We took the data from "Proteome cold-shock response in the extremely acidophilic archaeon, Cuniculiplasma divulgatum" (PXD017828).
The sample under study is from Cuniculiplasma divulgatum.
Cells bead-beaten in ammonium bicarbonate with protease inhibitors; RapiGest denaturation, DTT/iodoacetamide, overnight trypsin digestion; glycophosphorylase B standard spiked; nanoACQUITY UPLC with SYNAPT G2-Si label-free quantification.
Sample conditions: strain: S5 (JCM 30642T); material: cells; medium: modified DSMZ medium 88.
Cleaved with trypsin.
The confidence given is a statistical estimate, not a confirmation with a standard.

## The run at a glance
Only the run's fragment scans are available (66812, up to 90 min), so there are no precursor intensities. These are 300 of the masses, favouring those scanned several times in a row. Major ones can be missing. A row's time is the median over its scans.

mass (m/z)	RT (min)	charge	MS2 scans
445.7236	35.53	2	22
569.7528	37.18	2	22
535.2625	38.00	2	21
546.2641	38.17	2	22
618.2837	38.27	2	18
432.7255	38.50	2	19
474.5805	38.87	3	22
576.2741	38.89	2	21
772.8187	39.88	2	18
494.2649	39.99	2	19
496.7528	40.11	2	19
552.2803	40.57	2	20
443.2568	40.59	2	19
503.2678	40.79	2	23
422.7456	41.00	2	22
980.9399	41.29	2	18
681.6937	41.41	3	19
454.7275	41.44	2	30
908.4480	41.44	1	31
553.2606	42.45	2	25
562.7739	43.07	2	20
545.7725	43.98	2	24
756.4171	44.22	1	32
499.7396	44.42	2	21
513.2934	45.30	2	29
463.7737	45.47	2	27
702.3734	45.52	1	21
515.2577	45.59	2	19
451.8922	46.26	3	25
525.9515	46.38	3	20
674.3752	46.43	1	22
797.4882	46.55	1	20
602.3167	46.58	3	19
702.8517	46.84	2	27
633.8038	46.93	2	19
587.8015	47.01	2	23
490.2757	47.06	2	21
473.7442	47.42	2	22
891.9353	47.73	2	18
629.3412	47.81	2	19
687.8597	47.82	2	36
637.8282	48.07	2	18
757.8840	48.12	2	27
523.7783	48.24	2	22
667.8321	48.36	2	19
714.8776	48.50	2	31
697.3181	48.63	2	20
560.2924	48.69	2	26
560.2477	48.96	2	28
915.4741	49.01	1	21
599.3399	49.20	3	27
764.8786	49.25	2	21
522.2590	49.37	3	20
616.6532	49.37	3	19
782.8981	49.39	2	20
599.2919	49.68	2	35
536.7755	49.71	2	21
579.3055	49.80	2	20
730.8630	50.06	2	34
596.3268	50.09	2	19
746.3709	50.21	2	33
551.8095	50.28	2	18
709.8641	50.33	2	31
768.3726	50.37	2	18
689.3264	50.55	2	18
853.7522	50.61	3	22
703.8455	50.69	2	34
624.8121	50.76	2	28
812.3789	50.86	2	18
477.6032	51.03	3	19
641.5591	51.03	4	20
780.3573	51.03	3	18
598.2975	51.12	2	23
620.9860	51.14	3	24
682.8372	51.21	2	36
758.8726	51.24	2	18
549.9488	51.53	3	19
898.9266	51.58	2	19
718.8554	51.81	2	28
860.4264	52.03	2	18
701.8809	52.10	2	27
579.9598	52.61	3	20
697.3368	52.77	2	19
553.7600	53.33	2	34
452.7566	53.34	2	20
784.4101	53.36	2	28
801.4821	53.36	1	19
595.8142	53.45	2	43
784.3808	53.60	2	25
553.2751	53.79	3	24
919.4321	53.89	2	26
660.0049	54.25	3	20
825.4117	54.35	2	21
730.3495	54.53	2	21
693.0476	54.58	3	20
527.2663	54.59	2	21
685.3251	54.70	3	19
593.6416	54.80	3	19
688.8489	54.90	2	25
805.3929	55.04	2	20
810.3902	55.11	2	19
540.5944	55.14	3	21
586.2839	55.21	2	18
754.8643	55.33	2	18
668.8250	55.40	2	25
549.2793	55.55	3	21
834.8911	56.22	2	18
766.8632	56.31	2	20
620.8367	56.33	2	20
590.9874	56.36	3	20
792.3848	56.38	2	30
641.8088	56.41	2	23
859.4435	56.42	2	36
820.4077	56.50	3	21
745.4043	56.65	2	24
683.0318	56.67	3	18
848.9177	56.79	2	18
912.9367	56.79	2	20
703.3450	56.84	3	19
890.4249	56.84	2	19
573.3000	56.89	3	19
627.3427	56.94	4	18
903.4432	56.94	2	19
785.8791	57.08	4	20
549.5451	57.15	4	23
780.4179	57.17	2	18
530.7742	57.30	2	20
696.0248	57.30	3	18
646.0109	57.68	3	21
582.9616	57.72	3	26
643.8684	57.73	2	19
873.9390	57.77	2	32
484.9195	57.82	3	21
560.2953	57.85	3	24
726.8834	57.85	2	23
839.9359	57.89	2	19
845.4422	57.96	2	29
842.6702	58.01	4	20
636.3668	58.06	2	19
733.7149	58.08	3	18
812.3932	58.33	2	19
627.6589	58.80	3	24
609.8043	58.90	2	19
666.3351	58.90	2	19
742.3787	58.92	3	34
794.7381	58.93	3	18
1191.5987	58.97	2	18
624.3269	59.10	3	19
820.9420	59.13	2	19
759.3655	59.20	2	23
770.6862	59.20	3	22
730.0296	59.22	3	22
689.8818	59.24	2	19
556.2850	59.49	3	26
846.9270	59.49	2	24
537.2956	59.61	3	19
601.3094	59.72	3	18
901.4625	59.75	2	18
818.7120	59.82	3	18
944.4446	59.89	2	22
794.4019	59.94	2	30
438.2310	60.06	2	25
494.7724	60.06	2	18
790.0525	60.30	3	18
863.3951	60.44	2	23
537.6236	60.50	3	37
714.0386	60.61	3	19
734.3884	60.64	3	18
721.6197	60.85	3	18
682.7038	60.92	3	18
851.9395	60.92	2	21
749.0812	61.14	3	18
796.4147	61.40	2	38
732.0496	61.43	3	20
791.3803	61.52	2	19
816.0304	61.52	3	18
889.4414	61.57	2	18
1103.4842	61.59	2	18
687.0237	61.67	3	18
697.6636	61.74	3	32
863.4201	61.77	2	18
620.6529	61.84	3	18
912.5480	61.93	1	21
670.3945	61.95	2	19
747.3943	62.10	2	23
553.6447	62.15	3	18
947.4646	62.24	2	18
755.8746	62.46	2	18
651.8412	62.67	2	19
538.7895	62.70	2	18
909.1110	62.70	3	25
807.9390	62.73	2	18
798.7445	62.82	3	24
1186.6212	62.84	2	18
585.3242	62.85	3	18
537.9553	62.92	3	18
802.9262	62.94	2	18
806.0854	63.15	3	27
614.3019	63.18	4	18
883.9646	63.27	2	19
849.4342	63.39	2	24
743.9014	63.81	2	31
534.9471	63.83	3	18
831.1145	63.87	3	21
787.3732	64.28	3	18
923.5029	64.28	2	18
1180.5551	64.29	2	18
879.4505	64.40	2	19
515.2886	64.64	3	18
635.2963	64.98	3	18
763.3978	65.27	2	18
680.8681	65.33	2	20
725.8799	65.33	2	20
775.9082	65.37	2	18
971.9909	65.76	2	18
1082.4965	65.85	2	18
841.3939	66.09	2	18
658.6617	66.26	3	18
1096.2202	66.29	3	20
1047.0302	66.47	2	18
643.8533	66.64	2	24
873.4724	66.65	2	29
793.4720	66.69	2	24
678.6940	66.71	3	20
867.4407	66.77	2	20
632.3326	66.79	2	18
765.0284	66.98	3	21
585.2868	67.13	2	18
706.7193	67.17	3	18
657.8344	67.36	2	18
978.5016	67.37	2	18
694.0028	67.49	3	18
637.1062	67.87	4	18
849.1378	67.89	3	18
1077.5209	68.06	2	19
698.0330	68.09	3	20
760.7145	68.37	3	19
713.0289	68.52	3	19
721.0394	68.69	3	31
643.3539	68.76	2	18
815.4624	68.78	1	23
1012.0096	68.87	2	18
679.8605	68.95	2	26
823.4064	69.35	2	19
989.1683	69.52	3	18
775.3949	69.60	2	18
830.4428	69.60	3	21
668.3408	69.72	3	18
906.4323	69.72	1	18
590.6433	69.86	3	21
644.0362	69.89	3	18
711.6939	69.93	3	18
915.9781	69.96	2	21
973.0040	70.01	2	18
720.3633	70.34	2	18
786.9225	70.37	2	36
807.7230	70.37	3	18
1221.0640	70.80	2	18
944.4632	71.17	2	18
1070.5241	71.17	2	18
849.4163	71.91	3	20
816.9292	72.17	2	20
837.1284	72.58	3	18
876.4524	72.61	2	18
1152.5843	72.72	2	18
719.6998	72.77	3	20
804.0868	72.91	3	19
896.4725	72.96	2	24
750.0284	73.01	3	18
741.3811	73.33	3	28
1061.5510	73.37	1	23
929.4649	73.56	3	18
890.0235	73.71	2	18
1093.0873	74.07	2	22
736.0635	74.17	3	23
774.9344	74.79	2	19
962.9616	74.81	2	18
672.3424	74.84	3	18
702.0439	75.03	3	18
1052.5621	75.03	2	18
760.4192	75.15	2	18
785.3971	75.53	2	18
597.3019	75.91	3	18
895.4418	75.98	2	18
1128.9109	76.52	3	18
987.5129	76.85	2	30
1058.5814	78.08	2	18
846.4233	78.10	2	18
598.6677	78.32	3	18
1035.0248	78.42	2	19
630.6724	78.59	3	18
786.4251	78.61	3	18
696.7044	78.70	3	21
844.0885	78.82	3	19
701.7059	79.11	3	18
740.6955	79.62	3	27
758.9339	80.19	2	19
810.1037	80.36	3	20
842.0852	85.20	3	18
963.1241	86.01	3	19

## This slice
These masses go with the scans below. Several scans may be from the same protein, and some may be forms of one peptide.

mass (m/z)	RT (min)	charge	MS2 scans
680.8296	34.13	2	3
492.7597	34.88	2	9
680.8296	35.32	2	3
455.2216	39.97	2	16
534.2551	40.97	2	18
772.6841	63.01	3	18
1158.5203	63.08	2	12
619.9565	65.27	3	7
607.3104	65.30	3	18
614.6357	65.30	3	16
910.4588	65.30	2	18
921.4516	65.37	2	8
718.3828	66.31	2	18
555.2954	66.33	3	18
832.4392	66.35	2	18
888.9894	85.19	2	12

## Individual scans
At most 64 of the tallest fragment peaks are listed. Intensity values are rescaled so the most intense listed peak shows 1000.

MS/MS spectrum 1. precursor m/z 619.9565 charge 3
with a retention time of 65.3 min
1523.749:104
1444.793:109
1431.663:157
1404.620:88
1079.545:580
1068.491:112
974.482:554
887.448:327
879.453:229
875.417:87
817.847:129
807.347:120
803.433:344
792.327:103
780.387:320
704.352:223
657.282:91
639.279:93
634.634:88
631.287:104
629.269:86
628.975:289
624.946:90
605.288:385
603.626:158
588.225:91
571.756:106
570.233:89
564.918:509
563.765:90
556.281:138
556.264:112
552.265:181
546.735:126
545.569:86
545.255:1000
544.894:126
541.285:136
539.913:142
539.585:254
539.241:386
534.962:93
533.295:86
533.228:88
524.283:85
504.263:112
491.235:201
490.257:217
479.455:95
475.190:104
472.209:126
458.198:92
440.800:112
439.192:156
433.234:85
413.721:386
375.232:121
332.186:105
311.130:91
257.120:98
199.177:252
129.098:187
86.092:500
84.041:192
Top hit: ILPNYDVDSVVDDISR + a calcium ion in place of two protons (+37.947 Da) (site open), probability 0.40; or none of these, probability 0.60
Identified fragments:
| m/z | ion |
|---|---|
| 199.177 | a2+ |
| 375.232 | y3+ |
| 490.257 | y4+ |
| 571.756 | y10++ |
| 605.288 | y5+ |
| 629.269 | y11++ |
| 704.352 | y6+ |
| 803.433 | y7+ |
| 807.347 | y14-H2O++ |

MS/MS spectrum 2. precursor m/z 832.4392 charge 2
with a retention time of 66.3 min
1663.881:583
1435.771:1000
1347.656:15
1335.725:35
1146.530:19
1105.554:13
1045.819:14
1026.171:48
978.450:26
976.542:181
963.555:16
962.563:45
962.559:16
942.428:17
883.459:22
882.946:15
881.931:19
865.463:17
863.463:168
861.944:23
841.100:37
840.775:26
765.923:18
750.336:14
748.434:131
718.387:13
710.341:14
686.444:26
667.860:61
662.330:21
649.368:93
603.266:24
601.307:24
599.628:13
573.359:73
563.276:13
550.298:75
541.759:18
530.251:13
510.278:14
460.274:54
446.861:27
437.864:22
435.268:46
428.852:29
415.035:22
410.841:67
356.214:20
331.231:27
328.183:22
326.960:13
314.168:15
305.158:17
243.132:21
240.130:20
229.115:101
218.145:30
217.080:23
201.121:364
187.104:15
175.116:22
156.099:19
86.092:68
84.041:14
Top hit: DITDEKEFIIELAK, probability 0.99
Identified fragments:
| m/z | ion |
|---|---|
| 201.121 | a2+ |
| 217.080 | int. TD |
| 229.115 | b2+ |
| 243.132 | int. IE |
| 314.168 | int. ELA |
| 331.231 | y3+ |
| 460.274 | y4+ |
| 573.359 | y5+ |
| 667.860 | y11++ |
| 686.444 | y6+ |
| 718.387 | y12++ |
| 765.923 | y13-H2O++ |
| 962.559 | y8+ |
| 963.555 | y8+ 13C |
| 978.450 | b8+ |
| 1435.771 | y12+ |
| 1663.881 | prec+ |

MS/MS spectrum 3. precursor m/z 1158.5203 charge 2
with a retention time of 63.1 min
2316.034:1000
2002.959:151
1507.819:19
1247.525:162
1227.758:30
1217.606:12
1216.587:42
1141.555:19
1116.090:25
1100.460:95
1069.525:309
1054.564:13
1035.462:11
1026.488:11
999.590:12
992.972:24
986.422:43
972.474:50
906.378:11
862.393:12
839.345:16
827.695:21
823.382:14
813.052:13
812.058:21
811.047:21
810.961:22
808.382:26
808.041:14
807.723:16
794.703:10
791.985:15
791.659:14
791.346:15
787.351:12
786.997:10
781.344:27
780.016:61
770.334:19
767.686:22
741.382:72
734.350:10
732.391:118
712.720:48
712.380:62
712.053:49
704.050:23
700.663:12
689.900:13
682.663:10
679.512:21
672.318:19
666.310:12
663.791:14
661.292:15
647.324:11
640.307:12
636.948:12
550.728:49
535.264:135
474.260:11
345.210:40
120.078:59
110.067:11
Top hit: YTDKDDTFNFPYSTFEPTK, probability 0.90
Identified fragments:
| m/z | ion |
|---|---|
| 120.078 | imm. F |
| 345.210 | y3+ |
| 474.260 | y4+ |
| 535.264 | y9++ |
| 550.728 | b9++ |
| 663.791 | b11-H2O++ |
| 839.345 | b7+ |
| 972.474 | y8+ |
| 986.422 | b8+ |
| 1069.525 | y9+ |
| 1100.460 | b9+ |
| 1216.587 | y10+ |
| 1247.525 | b10+ |
| 2316.034 | prec+ |

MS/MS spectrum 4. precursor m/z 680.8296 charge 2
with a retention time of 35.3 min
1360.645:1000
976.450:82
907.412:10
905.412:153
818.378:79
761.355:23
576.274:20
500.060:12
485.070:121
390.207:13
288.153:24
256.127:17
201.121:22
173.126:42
Top hit: SISPASGGQGESQR, probability 0.99
Identified fragments:
| m/z | ion |
|---|---|
| 173.126 | a2+ |
| 201.121 | b2+ |
| 256.127 | int. SPA |
| 288.153 | b3+ |
| 390.207 | y3+ |
| 576.274 | y5+ |
| 761.355 | y7+ |
| 818.378 | y8+ |
| 905.412 | y9+ |
| 976.450 | y10+ |
| 1360.645 | prec+ |

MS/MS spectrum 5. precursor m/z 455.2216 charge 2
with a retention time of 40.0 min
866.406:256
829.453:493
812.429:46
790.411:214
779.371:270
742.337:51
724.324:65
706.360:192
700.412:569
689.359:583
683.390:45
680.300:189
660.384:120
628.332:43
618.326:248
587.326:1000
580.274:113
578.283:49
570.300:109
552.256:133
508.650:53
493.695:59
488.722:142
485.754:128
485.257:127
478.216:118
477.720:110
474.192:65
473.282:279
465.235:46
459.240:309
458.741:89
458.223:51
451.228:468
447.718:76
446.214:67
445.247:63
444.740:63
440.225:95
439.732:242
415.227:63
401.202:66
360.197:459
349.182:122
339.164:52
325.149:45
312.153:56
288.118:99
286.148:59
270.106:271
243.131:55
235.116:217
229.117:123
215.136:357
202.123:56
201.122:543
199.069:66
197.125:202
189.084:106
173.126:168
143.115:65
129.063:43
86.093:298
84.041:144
Top hit: EISEFER, probability 0.90
Identified fragments:
| m/z | ion |
|---|---|
| 86.093 | imm. L/I |
| 215.136 | a2+ |
| 243.131 | b2+ |
| 286.148 | y2-H2O+ |
| 312.153 | b3-H2O+ |
| 325.149 | y5-H2O++ |
| 446.214 | prec-H2O++ |
| 451.228 | y3+ |
| 580.274 | y4+ |

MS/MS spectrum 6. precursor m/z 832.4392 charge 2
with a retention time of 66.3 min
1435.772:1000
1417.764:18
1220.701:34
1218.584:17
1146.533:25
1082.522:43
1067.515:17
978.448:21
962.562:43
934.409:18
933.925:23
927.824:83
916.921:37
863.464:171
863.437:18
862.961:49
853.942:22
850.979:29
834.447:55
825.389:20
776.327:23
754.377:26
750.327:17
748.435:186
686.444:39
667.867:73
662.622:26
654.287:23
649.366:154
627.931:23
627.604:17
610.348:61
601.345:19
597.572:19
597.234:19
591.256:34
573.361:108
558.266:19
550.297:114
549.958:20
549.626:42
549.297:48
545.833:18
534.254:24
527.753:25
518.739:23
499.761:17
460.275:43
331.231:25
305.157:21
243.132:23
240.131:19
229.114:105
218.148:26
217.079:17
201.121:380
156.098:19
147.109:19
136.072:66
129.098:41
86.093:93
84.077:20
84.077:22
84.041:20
Same precursor as scan 2 and at about the same time. The peaks in common include that scan's b8+, y3+, y4+, y5+, y6+, y8+, y11++ and y12+.
Top hit: DITDEKEFIIELAK, probability 0.99
Identified fragments:
| m/z | ion |
|---|---|
| 201.121 | a2+ |
| 218.148 | y2+ |
| 229.114 | b2+ |
| 243.132 | int. IE |
| 331.231 | y3+ |
| 460.275 | y4+ |
| 534.254 | int. EKEF |
| 545.833 | y9++ |
| 573.361 | y5+ |
| 601.345 | y10-H2O++ |
| 610.348 | y10++ |
| 667.867 | y11++ |
| 686.444 | y6+ |
| 962.562 | y8+ |
| 978.448 | b8+ |
| 1417.764 | y12-H2O+ |
| 1435.772 | y12+ |

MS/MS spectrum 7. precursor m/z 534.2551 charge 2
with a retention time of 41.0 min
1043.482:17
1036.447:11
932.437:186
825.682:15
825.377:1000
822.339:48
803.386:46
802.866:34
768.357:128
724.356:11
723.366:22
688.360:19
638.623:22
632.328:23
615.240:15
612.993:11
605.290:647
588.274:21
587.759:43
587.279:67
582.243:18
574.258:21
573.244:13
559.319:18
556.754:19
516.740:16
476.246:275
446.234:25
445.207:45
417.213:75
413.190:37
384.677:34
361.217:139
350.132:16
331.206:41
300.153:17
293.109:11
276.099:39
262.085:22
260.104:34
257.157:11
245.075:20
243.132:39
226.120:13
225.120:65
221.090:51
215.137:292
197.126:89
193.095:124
Top hit: ELGYEDSVR, probability 0.99
Identified fragments:
| m/z | ion |
|---|---|
| 193.095 | int. GY-CO |
| 215.137 | a2+ |
| 221.090 | int. GY |
| 225.120 | b2-H2O+ |
| 243.132 | b2+ |
| 245.075 | int. ED |
| 257.157 | y2-NH3+ |
| 300.153 | b3+ |
| 350.132 | int. GYE |
| 361.217 | y3+ |
| 384.677 | y6++ |
| 413.190 | y7++ |
| 445.207 | b4-H2O+ |
| 476.246 | y4+ |
| 574.258 | b5-H2O+ |
| 587.279 | y5-H2O+ |
| 605.290 | y5+ |
| 768.357 | y6+ |
| 825.377 | y7+ |

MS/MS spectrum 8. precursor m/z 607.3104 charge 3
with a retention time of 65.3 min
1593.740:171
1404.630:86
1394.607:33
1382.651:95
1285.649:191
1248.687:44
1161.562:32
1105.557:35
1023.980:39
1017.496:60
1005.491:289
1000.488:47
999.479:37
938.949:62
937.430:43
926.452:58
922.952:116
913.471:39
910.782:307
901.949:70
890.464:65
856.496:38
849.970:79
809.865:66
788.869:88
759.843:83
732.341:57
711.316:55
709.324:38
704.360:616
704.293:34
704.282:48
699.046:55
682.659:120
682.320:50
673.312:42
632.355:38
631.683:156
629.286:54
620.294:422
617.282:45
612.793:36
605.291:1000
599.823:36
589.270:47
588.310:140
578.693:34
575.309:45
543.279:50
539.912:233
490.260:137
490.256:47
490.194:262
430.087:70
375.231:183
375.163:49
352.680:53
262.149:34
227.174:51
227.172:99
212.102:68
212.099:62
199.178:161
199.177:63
Top hit: ILPNYDVDSVVDDISR, probability 0.99
Identified fragments:
| m/z | ion |
|---|---|
| 199.178 | a2+ |
| 212.102 | int. PN |
| 227.174 | b2+ |
| 262.149 | y2+ |
| 352.680 | y6++ |
| 375.231 | y3+ |
| 490.194 | int. PNYD |
| 490.260 | y4+ |
| 605.291 | y5+ |
| 704.293 | int. PNYDVD |
| 704.360 | y6+ |
| 788.869 | y14-NH3++ |
| 890.464 | y8+ |
| 999.479 | b9-H2O+ |
| 1005.491 | y9+ |
| 1017.496 | b9+ |
| 1382.651 | y12+ |
| 1593.740 | y14+ |

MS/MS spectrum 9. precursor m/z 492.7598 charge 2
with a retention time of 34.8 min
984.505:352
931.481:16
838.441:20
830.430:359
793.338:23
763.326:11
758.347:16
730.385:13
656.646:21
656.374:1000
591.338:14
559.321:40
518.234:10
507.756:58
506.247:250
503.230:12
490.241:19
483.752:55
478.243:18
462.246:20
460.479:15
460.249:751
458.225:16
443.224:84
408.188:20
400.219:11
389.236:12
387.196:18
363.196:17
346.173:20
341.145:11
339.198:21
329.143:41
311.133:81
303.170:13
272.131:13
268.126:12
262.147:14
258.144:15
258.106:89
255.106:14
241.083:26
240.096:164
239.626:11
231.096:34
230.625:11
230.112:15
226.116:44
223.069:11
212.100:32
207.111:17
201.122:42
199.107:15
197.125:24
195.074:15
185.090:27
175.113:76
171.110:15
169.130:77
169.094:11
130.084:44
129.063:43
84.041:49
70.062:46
Top hit: EQAPVPTSR, probability 0.99
Identified fragments:
| m/z | ion |
|---|---|
| 70.062 | imm. P |
| 169.094 | int. AP |
| 169.130 | int. PV-CO |
| 171.110 | int. PT-CO |
| 197.125 | int. PV |
| 199.107 | int. PT |
| 230.112 | a2+ |
| 230.625 | y4++ |
| 240.096 | b2-H2O+ |
| 241.083 | b2-NH3+ |
| 258.106 | b2+ |
| 262.147 | y2+ |
| 311.133 | b3-H2O+ |
| 329.143 | b3+ |
| 346.173 | y3-NH3+ |
| 363.196 | y3+ |
| 408.188 | b4-H2O+ |
| 443.224 | y4-NH3+ |
| 460.249 | y4+ |
| 483.752 | prec-H2O++ |
| 559.321 | y5+ |
| 656.374 | y6+ |
| 838.441 | y8-NH3+ |
| 984.505 | prec+ |

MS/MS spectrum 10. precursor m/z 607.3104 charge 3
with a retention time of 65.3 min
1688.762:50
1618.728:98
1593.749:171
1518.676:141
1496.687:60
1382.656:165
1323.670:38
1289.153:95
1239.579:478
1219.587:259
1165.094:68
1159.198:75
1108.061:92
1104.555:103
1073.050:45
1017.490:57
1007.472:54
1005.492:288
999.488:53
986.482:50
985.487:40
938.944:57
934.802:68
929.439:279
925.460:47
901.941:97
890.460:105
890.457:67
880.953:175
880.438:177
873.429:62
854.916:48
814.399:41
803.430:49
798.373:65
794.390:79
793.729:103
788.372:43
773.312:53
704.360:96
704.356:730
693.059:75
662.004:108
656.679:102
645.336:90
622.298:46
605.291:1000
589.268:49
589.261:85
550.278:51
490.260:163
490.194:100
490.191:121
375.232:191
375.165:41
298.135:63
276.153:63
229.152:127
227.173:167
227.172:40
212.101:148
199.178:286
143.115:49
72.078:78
The same precursor as scan 8 and at about the same time. Shared peaks include scan 8's y3+, y4+, y5+, y6+, y8+, y9+, y12+ and y14+.
Top hit: ILPNYDVDSVVDDISR, probability 0.99
Identified fragments:
| m/z | ion |
|---|---|
| 199.178 | a2+ |
| 212.101 | int. PN |
| 227.173 | b2+ |
| 375.165 | int. PNY |
| 375.232 | y3+ |
| 490.194 | int. PNYD |
| 490.260 | y4+ |
| 589.261 | int. PNYDV |
| 605.291 | y5+ |
| 704.356 | y6+ |
| 788.372 | y14-H2O++ |
| 803.430 | y7+ |
| 873.429 | y8-NH3+ |
| 890.457 | y8+ |
| 999.488 | b9-H2O+ |
| 1005.492 | y9+ |
| 1017.490 | b9+ |
| 1104.555 | y10+ |
| 1219.587 | y11+ |
| 1382.656 | y12+ |
| 1496.687 | y13+ |
| 1593.749 | y14+ |

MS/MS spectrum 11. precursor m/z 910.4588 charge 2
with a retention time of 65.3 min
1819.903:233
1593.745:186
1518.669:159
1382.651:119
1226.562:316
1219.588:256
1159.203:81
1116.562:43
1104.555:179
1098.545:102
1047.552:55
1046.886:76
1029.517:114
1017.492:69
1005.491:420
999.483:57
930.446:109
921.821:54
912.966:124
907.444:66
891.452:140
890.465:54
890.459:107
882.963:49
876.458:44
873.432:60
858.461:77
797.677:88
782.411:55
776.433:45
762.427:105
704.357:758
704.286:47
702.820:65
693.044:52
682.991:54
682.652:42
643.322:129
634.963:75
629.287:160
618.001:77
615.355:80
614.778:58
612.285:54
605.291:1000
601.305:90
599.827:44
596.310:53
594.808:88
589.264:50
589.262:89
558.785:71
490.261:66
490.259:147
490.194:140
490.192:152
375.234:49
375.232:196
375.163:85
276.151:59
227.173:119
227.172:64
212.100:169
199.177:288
The same neutral mass as scan 8, at another charge and at about the same time. Shared peaks include that scan's y3+, y4+, y5+, y6+, y8+, y9+, y12+ and y14+.
Top hit: ILPNYDVDSVVDDISR, probability 0.99
Identified fragments:
| m/z | ion |
|---|---|
| 199.177 | a2+ |
| 227.173 | b2+ |
| 375.234 | y3+ |
| 490.194 | int. PNYD |
| 490.261 | y4+ |
| 589.262 | int. PNYDV |
| 605.291 | y5+ |
| 704.286 | int. PNYDVD |
| 704.357 | y6+ |
| 873.432 | y8-NH3+ |
| 890.459 | y8+ |
| 930.446 | b8+ |
| 999.483 | b9-H2O+ |
| 1005.491 | y9+ |
| 1017.492 | b9+ |
| 1098.545 | b10-H2O+ |
| 1104.555 | y10+ |
| 1116.562 | b10+ |
| 1219.588 | y11+ |
| 1382.651 | y12+ |
| 1593.745 | y14+ |
| 1819.903 | prec+ |

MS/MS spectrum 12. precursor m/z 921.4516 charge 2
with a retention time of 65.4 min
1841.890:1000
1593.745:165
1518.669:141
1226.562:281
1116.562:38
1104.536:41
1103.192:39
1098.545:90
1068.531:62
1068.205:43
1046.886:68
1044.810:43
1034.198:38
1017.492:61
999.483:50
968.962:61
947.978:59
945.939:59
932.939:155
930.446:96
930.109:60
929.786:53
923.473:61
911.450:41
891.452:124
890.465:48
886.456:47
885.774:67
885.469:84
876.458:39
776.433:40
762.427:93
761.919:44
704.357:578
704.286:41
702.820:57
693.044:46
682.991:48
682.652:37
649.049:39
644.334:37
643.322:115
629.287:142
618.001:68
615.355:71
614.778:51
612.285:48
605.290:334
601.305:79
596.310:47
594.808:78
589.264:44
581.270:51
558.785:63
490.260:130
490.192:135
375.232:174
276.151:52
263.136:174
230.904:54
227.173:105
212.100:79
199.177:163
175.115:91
Compared with scan 8, the neutral mass is about 21.98 Da heavier. The peaks in common include that scan's b2+, y3+, y4+, y5+, y6+ and y8+.
Top hit: ILPNYDVDSVVDDISR plus a sodium ion in place of a proton (+21.982 Da), site not determined, probability 0.90
Identified fragments:
| m/z | ion |
|---|---|
| 199.177 | a2+ |
| 227.173 | b2+ |
| 375.232 | y3+ |
| 490.260 | y4+ |
| 605.290 | y5+ |
| 612.285 | y11-H2O++ |
| 702.820 | y12++ |
| 704.357 | y6+ |
| 890.465 | y8+ |
| 1104.536 | y10+ |
| 1518.669 | y13+ |
| 1841.890 | prec+ |

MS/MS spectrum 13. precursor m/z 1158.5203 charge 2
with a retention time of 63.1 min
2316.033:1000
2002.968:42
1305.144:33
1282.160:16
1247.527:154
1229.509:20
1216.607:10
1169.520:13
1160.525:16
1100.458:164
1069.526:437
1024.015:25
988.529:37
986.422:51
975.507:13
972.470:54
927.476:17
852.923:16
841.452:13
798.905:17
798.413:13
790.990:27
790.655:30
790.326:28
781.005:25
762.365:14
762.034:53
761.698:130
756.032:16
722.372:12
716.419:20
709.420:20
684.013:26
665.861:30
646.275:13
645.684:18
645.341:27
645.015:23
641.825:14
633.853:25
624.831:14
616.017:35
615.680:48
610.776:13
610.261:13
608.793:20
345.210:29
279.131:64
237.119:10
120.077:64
The same precursor as scan 3 and at about the same time. Shared peaks include scan 3's b8+, b9+, b10+, y3+, y8+, y9+ and y10+.
Top hit: YTDKDDTFNFPYSTFEPTK, probability 0.90
Identified fragments:
| m/z | ion |
|---|---|
| 237.119 | a2+ |
| 345.210 | y3+ |
| 608.793 | y10++ |
| 722.372 | y6+ |
| 972.470 | y8+ |
| 986.422 | b8+ |
| 1069.526 | y9+ |
| 1100.458 | b9+ |
| 1216.607 | y10+ |
| 1229.509 | b10-H2O+ |
| 1247.527 | b10+ |
| 2316.033 | prec+ |

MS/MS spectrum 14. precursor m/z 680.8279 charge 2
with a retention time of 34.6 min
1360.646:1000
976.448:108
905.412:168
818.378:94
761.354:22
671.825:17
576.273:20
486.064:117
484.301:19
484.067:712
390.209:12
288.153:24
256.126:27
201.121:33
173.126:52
Same precursor as scan 4. Recurring here: scan 4's b2+, b3+, y3+, y5+, y7+, y8+, y9+ and y10+.
Top hit: SISPASGGQGESQR, probability 0.99
Identified fragments:
| m/z | ion |
|---|---|
| 173.126 | a2+ |
| 201.121 | b2+ |
| 288.153 | b3+ |
| 390.209 | y3+ |
| 576.273 | y5+ |
| 671.825 | prec-H2O++ |
| 761.354 | y7+ |
| 818.378 | y8+ |
| 905.412 | y9+ |
| 976.448 | y10+ |
| 1360.646 | prec+ |

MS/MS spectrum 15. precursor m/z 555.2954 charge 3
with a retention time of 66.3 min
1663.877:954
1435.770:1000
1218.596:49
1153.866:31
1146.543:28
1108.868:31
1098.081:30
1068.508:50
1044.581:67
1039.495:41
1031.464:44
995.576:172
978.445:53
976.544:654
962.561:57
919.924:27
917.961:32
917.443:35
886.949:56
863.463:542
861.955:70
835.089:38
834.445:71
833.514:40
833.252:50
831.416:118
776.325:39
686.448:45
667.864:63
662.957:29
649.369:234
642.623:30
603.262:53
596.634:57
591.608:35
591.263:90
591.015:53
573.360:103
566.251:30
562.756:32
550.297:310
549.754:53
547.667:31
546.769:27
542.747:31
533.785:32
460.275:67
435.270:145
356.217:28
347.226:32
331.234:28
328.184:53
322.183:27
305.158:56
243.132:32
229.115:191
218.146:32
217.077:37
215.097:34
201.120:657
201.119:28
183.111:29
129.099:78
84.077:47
The same neutral mass as scan 2, at another charge and at about the same time. Recurring here: that scan's b8+, y3+, y4+, y5+, y6+, y8+, y11++ and y12+.
Top hit: DITDEKEFIIELAK, probability 0.99
Identified fragments:
| m/z | ion |
|---|---|
| 201.120 | a2+ |
| 218.146 | y2+ |
| 229.115 | b2+ |
| 331.234 | y3+ |
| 356.217 | int. IIE |
| 460.275 | y4+ |
| 573.360 | y5+ |
| 667.864 | y11++ |
| 686.448 | y6+ |
| 833.514 | y7+ |
| 962.561 | y8+ |
| 978.445 | b8+ |
| 1435.770 | y12+ |
| 1663.877 | prec+ |

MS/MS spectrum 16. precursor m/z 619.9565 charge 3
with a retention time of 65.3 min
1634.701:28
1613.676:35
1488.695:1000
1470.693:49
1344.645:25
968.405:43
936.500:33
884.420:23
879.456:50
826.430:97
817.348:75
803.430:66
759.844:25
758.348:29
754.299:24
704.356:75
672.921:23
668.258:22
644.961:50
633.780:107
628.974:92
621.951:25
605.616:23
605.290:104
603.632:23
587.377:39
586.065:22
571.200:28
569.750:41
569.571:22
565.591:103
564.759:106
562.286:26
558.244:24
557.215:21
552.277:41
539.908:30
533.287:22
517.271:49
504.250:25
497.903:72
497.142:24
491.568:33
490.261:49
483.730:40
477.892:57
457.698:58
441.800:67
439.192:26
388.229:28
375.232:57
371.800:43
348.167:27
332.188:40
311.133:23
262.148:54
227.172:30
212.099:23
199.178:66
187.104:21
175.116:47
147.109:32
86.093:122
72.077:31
Against scan 8, the neutral mass is about 37.94 Da heavier. The peaks in common include that scan's b2+, y2+, y3+, y4+, y5+ and y6+.
Top hit: ILPNYDVDSVVDDISR, carrying a calcium ion in place of two protons (+37.947 Da) at an undetermined site, probability 0.90
Identified fragments:
| m/z | ion |
|---|---|
| 86.093 | imm. L/I |
| 175.116 | y1+ |
| 199.178 | a2+ |
| 227.172 | b2+ |
| 262.148 | y2+ |
| 375.232 | y3+ |
| 490.261 | y4+ |
| 605.290 | y5+ |
| 704.356 | y6+ |
| 754.299 | b6+ |
| 803.430 | y7+ |
| 968.405 | b8+ |
| 1613.676 | y14-H2O+ |

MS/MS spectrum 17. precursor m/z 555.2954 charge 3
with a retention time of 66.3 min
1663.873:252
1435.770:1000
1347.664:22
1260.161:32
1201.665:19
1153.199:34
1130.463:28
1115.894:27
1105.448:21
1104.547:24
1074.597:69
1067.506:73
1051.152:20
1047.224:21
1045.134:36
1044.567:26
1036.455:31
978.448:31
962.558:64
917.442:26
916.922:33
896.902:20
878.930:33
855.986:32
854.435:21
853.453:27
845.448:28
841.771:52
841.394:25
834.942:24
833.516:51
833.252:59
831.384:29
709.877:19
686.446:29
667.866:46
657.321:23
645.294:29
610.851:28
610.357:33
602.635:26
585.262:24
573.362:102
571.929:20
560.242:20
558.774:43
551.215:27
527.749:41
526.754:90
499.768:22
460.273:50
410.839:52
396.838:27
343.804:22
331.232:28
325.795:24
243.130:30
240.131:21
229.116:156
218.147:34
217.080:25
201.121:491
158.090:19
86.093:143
The same precursor as scan 15 and at about the same time. The peaks in common include scan 15's y3+, y4+, y5+, y6+, y7+, y8+, y11++ and y12+.
Top hit: DITDEKEFIIELAK, probability 0.99
Identified fragments:
| m/z | ion |
|---|---|
| 201.121 | a2+ |
| 218.147 | y2+ |
| 229.116 | b2+ |
| 331.232 | y3+ |
| 460.273 | y4+ |
| 573.362 | y5+ |
| 610.357 | y10++ |
| 667.866 | y11++ |
| 686.446 | y6+ |
| 709.877 | y12-NH3++ |
| 831.384 | b7+ |
| 833.516 | y7+ |
| 962.558 | y8+ |
| 978.448 | b8+ |
| 1201.665 | y10-H2O+ |
| 1435.770 | y12+ |
| 1663.873 | prec+ |

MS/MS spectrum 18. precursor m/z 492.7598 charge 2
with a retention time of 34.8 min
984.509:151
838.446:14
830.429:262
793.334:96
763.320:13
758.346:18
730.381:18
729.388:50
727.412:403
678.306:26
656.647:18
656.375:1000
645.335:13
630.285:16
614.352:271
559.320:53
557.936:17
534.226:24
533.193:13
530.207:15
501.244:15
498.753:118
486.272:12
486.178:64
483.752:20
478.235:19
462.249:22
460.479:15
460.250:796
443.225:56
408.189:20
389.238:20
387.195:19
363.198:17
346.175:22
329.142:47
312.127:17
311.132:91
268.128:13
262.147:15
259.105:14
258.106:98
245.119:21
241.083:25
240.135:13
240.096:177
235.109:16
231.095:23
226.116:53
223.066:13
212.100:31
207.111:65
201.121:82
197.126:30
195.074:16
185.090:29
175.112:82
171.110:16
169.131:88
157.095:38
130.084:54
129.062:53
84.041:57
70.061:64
Same precursor as scan 9 and at about the same time. Recurring here: that scan's b2+, b3+, y2+, y3+, y4+, y5+ and y6+.
Top hit: EQAPVPTSR, probability 0.99
Identified fragments:
| m/z | ion |
|---|---|
| 169.131 | int. PV-CO |
| 197.126 | int. PV |
| 240.096 | b2-H2O+ |
| 241.083 | b2-NH3+ |
| 258.106 | b2+ |
| 262.147 | y2+ |
| 311.132 | b3-H2O+ |
| 329.142 | b3+ |
| 346.175 | y3-NH3+ |
| 363.198 | y3+ |
| 408.189 | b4-H2O+ |
| 443.225 | y4-NH3+ |
| 460.250 | y4+ |
| 483.752 | prec-H2O++ |
| 559.320 | y5+ |
| 656.375 | y6+ |
| 727.412 | y7+ |
| 838.446 | y8-NH3+ |
| 984.509 | prec+ |

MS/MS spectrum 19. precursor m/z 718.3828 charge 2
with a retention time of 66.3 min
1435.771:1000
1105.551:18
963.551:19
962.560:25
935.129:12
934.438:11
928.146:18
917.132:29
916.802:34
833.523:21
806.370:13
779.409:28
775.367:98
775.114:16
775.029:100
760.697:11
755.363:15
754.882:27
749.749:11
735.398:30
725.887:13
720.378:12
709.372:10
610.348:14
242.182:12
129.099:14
Compared with scan 17, the neutral mass is about 228.11 Da lighter. Shared peaks include that scan's y7+, y8+ and y10++.
Top hit: TDEKEFIIELAK, probability 0.80; or none of these, probability 0.20
Identified fragments:
| m/z | ion |
|---|---|
| 610.348 | y10++ |
| 709.372 | prec-H2O++ |
| 833.523 | y7+ |
| 962.560 | y8+ |
| 1105.551 | b9+ |
| 1435.771 | prec+ |

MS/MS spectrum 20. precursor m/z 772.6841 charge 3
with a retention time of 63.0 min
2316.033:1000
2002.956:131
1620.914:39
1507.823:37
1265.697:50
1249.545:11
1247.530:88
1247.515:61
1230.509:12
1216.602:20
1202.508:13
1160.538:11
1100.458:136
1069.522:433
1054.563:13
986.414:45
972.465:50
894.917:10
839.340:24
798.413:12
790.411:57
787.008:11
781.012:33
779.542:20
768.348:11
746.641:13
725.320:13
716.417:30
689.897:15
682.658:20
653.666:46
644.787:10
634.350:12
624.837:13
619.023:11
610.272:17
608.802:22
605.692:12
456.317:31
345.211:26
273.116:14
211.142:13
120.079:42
Same neutral mass as scan 3, in a different charge state and at about the same time. The peaks in common include scan 3's b7+, b8+, b9+, b10+, y3+, y8+, y9+ and y10+.
Top hit: YTDKDDTFNFPYSTFEPTK, probability 0.90
Identified fragments:
| m/z | ion |
|---|---|
| 120.079 | imm. F |
| 345.211 | y3+ |
| 608.802 | y10++ |
| 725.320 | int. PYSTFE |
| 839.340 | b7+ |
| 972.465 | y8+ |
| 986.414 | b8+ |
| 1069.522 | y9+ |
| 1100.458 | b9+ |
| 1216.602 | y10+ |
| 1230.509 | b10-NH3+ |
| 1247.515 | b10+ |
| 2316.033 | prec+ |

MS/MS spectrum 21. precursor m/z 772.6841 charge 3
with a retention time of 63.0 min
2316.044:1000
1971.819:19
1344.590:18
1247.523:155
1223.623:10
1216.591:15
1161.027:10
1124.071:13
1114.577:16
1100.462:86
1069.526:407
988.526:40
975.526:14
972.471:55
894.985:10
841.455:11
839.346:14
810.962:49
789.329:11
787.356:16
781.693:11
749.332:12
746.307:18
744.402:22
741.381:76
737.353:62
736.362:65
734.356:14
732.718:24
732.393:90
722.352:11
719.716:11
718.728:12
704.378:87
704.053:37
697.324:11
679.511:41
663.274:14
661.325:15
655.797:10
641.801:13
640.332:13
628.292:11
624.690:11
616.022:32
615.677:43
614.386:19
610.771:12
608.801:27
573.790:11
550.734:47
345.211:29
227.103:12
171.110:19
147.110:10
The same precursor as scan 20 and at about the same time. Recurring here: that scan's b7+, b9+, b10+, y3+, y8+, y9+, y10+ and y10++.
Top hit: YTDKDDTFNFPYSTFEPTK, probability 0.90
Identified fragments:
| m/z | ion |
|---|---|
| 147.110 | y1+ |
| 345.211 | y3+ |
| 550.734 | b9++ |
| 608.801 | y10++ |
| 789.329 | b13-NH3++ |
| 839.346 | b7+ |
| 972.471 | y8+ |
| 1069.526 | y9+ |
| 1100.462 | b9+ |
| 1216.591 | y10+ |
| 1247.523 | b10+ |
| 1344.590 | b11+ |
| 1971.819 | b16+ |
| 2316.044 | prec+ |

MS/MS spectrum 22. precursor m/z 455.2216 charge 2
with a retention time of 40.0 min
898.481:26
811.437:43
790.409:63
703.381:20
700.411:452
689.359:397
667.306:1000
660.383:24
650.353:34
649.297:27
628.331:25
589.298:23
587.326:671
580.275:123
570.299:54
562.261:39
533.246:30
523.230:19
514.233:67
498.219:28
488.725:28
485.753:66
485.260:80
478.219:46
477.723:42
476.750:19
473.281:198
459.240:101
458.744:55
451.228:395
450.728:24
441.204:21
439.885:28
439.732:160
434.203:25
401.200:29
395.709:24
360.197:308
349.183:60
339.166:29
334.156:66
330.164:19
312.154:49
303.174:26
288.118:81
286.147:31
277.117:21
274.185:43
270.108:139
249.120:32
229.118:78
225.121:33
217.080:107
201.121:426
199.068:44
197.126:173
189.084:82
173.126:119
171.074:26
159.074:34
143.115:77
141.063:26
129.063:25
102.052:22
Top hit: EISEFER, probability 0.85; or none of these, probability 0.15
Identified fragments:
| m/z | ion |
|---|---|
| 225.121 | b2-H2O+ |
| 286.147 | y2-H2O+ |
| 312.154 | b3-H2O+ |
| 330.164 | b3+ |
| 334.156 | y5++ |
| 434.203 | y3-NH3+ |
| 441.204 | b4-H2O+ |
| 451.228 | y3+ |
| 562.261 | y4-H2O+ |
| 580.275 | y4+ |
| 649.297 | y5-H2O+ |
| 667.306 | y5+ |

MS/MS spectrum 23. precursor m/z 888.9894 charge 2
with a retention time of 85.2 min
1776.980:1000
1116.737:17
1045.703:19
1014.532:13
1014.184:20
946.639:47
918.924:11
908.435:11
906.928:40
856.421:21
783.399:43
Top hit: GTSDDGQAVFLSLLLLK, probability 0.60; or none of these, probability 0.40
Identified fragments:
| m/z | ion |
|---|---|
| 946.639 | y8+ |
| 1045.703 | y9+ |
| 1116.737 | y10+ |
| 1776.980 | prec+ |

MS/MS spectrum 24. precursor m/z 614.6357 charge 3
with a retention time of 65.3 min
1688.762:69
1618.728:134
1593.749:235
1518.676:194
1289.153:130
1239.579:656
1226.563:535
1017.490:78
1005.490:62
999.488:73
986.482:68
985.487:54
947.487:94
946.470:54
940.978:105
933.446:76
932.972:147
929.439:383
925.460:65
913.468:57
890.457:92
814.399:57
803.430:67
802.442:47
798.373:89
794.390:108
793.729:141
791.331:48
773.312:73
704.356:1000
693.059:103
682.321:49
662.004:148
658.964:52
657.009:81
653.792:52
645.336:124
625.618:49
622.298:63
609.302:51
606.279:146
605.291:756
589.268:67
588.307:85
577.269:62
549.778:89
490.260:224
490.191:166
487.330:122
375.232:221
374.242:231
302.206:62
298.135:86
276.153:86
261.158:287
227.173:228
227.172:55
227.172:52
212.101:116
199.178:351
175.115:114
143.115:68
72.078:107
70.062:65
The same neutral mass as scan 12, in a different charge state and at about the same time. Recurring here: scan 12's b2+, y3+, y4+, y5+, y6+, y8+ and y13+.
Top hit: ILPNYDVDSVVDDISR with a sodium ion in place of a proton (+21.982 Da); the site is not settled, probability 0.90
Identified fragments:
| m/z | ion |
|---|---|
| 175.115 | y1+ |
| 199.178 | a2+ |
| 227.173 | b2+ |
| 375.232 | y3+ |
| 490.260 | y4+ |
| 605.291 | y5+ |
| 704.356 | y6+ |
| 803.430 | y7+ |
| 890.457 | y8+ |
| 1005.490 | y9+ |
| 1518.676 | y13+ |

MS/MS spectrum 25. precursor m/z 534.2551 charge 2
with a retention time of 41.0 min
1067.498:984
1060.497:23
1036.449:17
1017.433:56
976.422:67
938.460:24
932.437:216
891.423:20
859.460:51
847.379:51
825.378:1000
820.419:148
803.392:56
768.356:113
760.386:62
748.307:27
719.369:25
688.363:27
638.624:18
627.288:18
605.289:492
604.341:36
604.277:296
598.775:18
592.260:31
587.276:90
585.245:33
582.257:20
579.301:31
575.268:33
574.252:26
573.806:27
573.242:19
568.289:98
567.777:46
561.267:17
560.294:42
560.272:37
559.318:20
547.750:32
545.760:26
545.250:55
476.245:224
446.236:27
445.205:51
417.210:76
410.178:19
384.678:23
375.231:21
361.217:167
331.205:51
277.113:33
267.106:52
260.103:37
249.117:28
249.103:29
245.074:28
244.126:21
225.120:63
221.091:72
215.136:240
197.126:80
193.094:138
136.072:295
Same precursor as scan 7 and at about the same time. Shared peaks include scan 7's y3+, y4+, y5+, y6+, y6++ and y7+.
Top hit: ELGYEDSVR, probability 0.99
Identified fragments:
| m/z | ion |
|---|---|
| 215.136 | a2+ |
| 221.091 | int. GY |
| 225.120 | b2-H2O+ |
| 361.217 | y3+ |
| 384.678 | y6++ |
| 445.205 | b4-H2O+ |
| 476.245 | y4+ |
| 574.252 | b5-H2O+ |
| 587.276 | y5-H2O+ |
| 592.260 | b5+ |
| 605.289 | y5+ |
| 768.356 | y6+ |
| 825.378 | y7+ |
| 938.460 | y8+ |
| 1067.498 | prec+ |

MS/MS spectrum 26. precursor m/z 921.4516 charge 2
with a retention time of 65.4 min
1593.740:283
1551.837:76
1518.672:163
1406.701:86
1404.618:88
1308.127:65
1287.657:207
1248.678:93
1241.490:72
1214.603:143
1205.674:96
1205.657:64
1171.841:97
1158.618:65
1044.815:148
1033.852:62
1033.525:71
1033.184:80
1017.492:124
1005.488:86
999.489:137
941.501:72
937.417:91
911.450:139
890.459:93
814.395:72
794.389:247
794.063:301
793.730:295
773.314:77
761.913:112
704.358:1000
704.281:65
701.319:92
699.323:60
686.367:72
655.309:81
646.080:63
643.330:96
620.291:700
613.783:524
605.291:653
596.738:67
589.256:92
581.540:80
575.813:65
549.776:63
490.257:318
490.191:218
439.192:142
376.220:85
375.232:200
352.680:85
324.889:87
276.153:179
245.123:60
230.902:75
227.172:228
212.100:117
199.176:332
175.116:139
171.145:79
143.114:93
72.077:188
The same precursor as scan 12 and at about the same time. Shared peaks include scan 12's b2+, y3+, y4+, y5+, y6+, y8+ and y13+.
Top hit: ILPNYDVDSVVDDISR and a sodium ion in place of a proton (+21.982 Da), position not fixed by the fragments, probability 0.90
Identified fragments:
| m/z | ion |
|---|---|
| 175.116 | y1+ |
| 227.172 | b2+ |
| 245.123 | y2-NH3+ |
| 375.232 | y3+ |
| 490.257 | y4+ |
| 605.291 | y5+ |
| 704.358 | y6+ |
| 890.459 | y8+ |
| 1005.488 | y9+ |
| 1404.618 | y12+ |
| 1518.672 | y13+ |

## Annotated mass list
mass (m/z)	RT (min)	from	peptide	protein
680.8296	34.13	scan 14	SISPASGGQGESQR	Succinyl-diaminopimelate desuccinylase (A0A1N5U5H6)
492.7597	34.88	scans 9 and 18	EQAPVPTSR	Succinyl-diaminopimelate desuccinylase (A0A1N5U5H6)
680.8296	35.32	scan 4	SISPASGGQGESQR	Succinyl-diaminopimelate desuccinylase (A0A1N5U5H6)
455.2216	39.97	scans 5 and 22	EISEFER	Succinyl-diaminopimelate desuccinylase (A0A1N5U5H6)
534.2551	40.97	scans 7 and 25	ELGYEDSVR	Succinyl-diaminopimelate desuccinylase (A0A1N5U5H6)
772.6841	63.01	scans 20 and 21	YTDKDDTFNFPYSTFEPTK	Succinyl-diaminopimelate desuccinylase (A0A1N5U5H6)
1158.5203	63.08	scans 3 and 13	YTDKDDTFNFPYSTFEPTK	Succinyl-diaminopimelate desuccinylase (A0A1N5U5H6)
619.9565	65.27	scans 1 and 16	ILPNYDVDSVVDDISR with a calcium ion in place of two protons (+37.947 Da) (unlocalised)	Succinyl-diaminopimelate desuccinylase (A0A1N5U5H6)
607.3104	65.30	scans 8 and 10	ILPNYDVDSVVDDISR	Succinyl-diaminopimelate desuccinylase (A0A1N5U5H6)
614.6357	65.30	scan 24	ILPNYDVDSVVDDISR and a sodium ion in place of a proton (+21.982 Da), position not fixed by the fragments	Succinyl-diaminopimelate desuccinylase (A0A1N5U5H6)
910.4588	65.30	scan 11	ILPNYDVDSVVDDISR	Succinyl-diaminopimelate desuccinylase (A0A1N5U5H6)
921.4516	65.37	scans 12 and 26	ILPNYDVDSVVDDISR and a sodium ion in place of a proton (+21.982 Da), position not fixed by the fragments	Succinyl-diaminopimelate desuccinylase (A0A1N5U5H6)
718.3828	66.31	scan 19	TDEKEFIIELAK (uncertain)	Succinyl-diaminopimelate desuccinylase (A0A1N5U5H6), if the peptide is right
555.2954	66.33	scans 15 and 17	DITDEKEFIIELAK	Succinyl-diaminopimelate desuccinylase (A0A1N5U5H6)
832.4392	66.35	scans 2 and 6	DITDEKEFIIELAK	Succinyl-diaminopimelate desuccinylase (A0A1N5U5H6)
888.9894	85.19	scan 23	GTSDDGQAVFLSLLLLK (uncertain)	Succinyl-diaminopimelate desuccinylase (A0A1N5U5H6), if the peptide is right

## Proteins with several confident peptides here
- Scans 2, 3, 4, 5, 6, 7, 8, 9, 10, 11, 12, 13, 14, 15, 16, 17, 18, 20, 21, 22, 24, 25 and 26: 7 peptides of Succinyl-diaminopimelate desuccinylase (CPM_0812, A0A1N5U5H6). These scans cover residues 5-18, 25-38, 48-56, 236-254, 277-299 and 313-321 of its 398 residues. Scans 1, 19 and 23 may belong here too.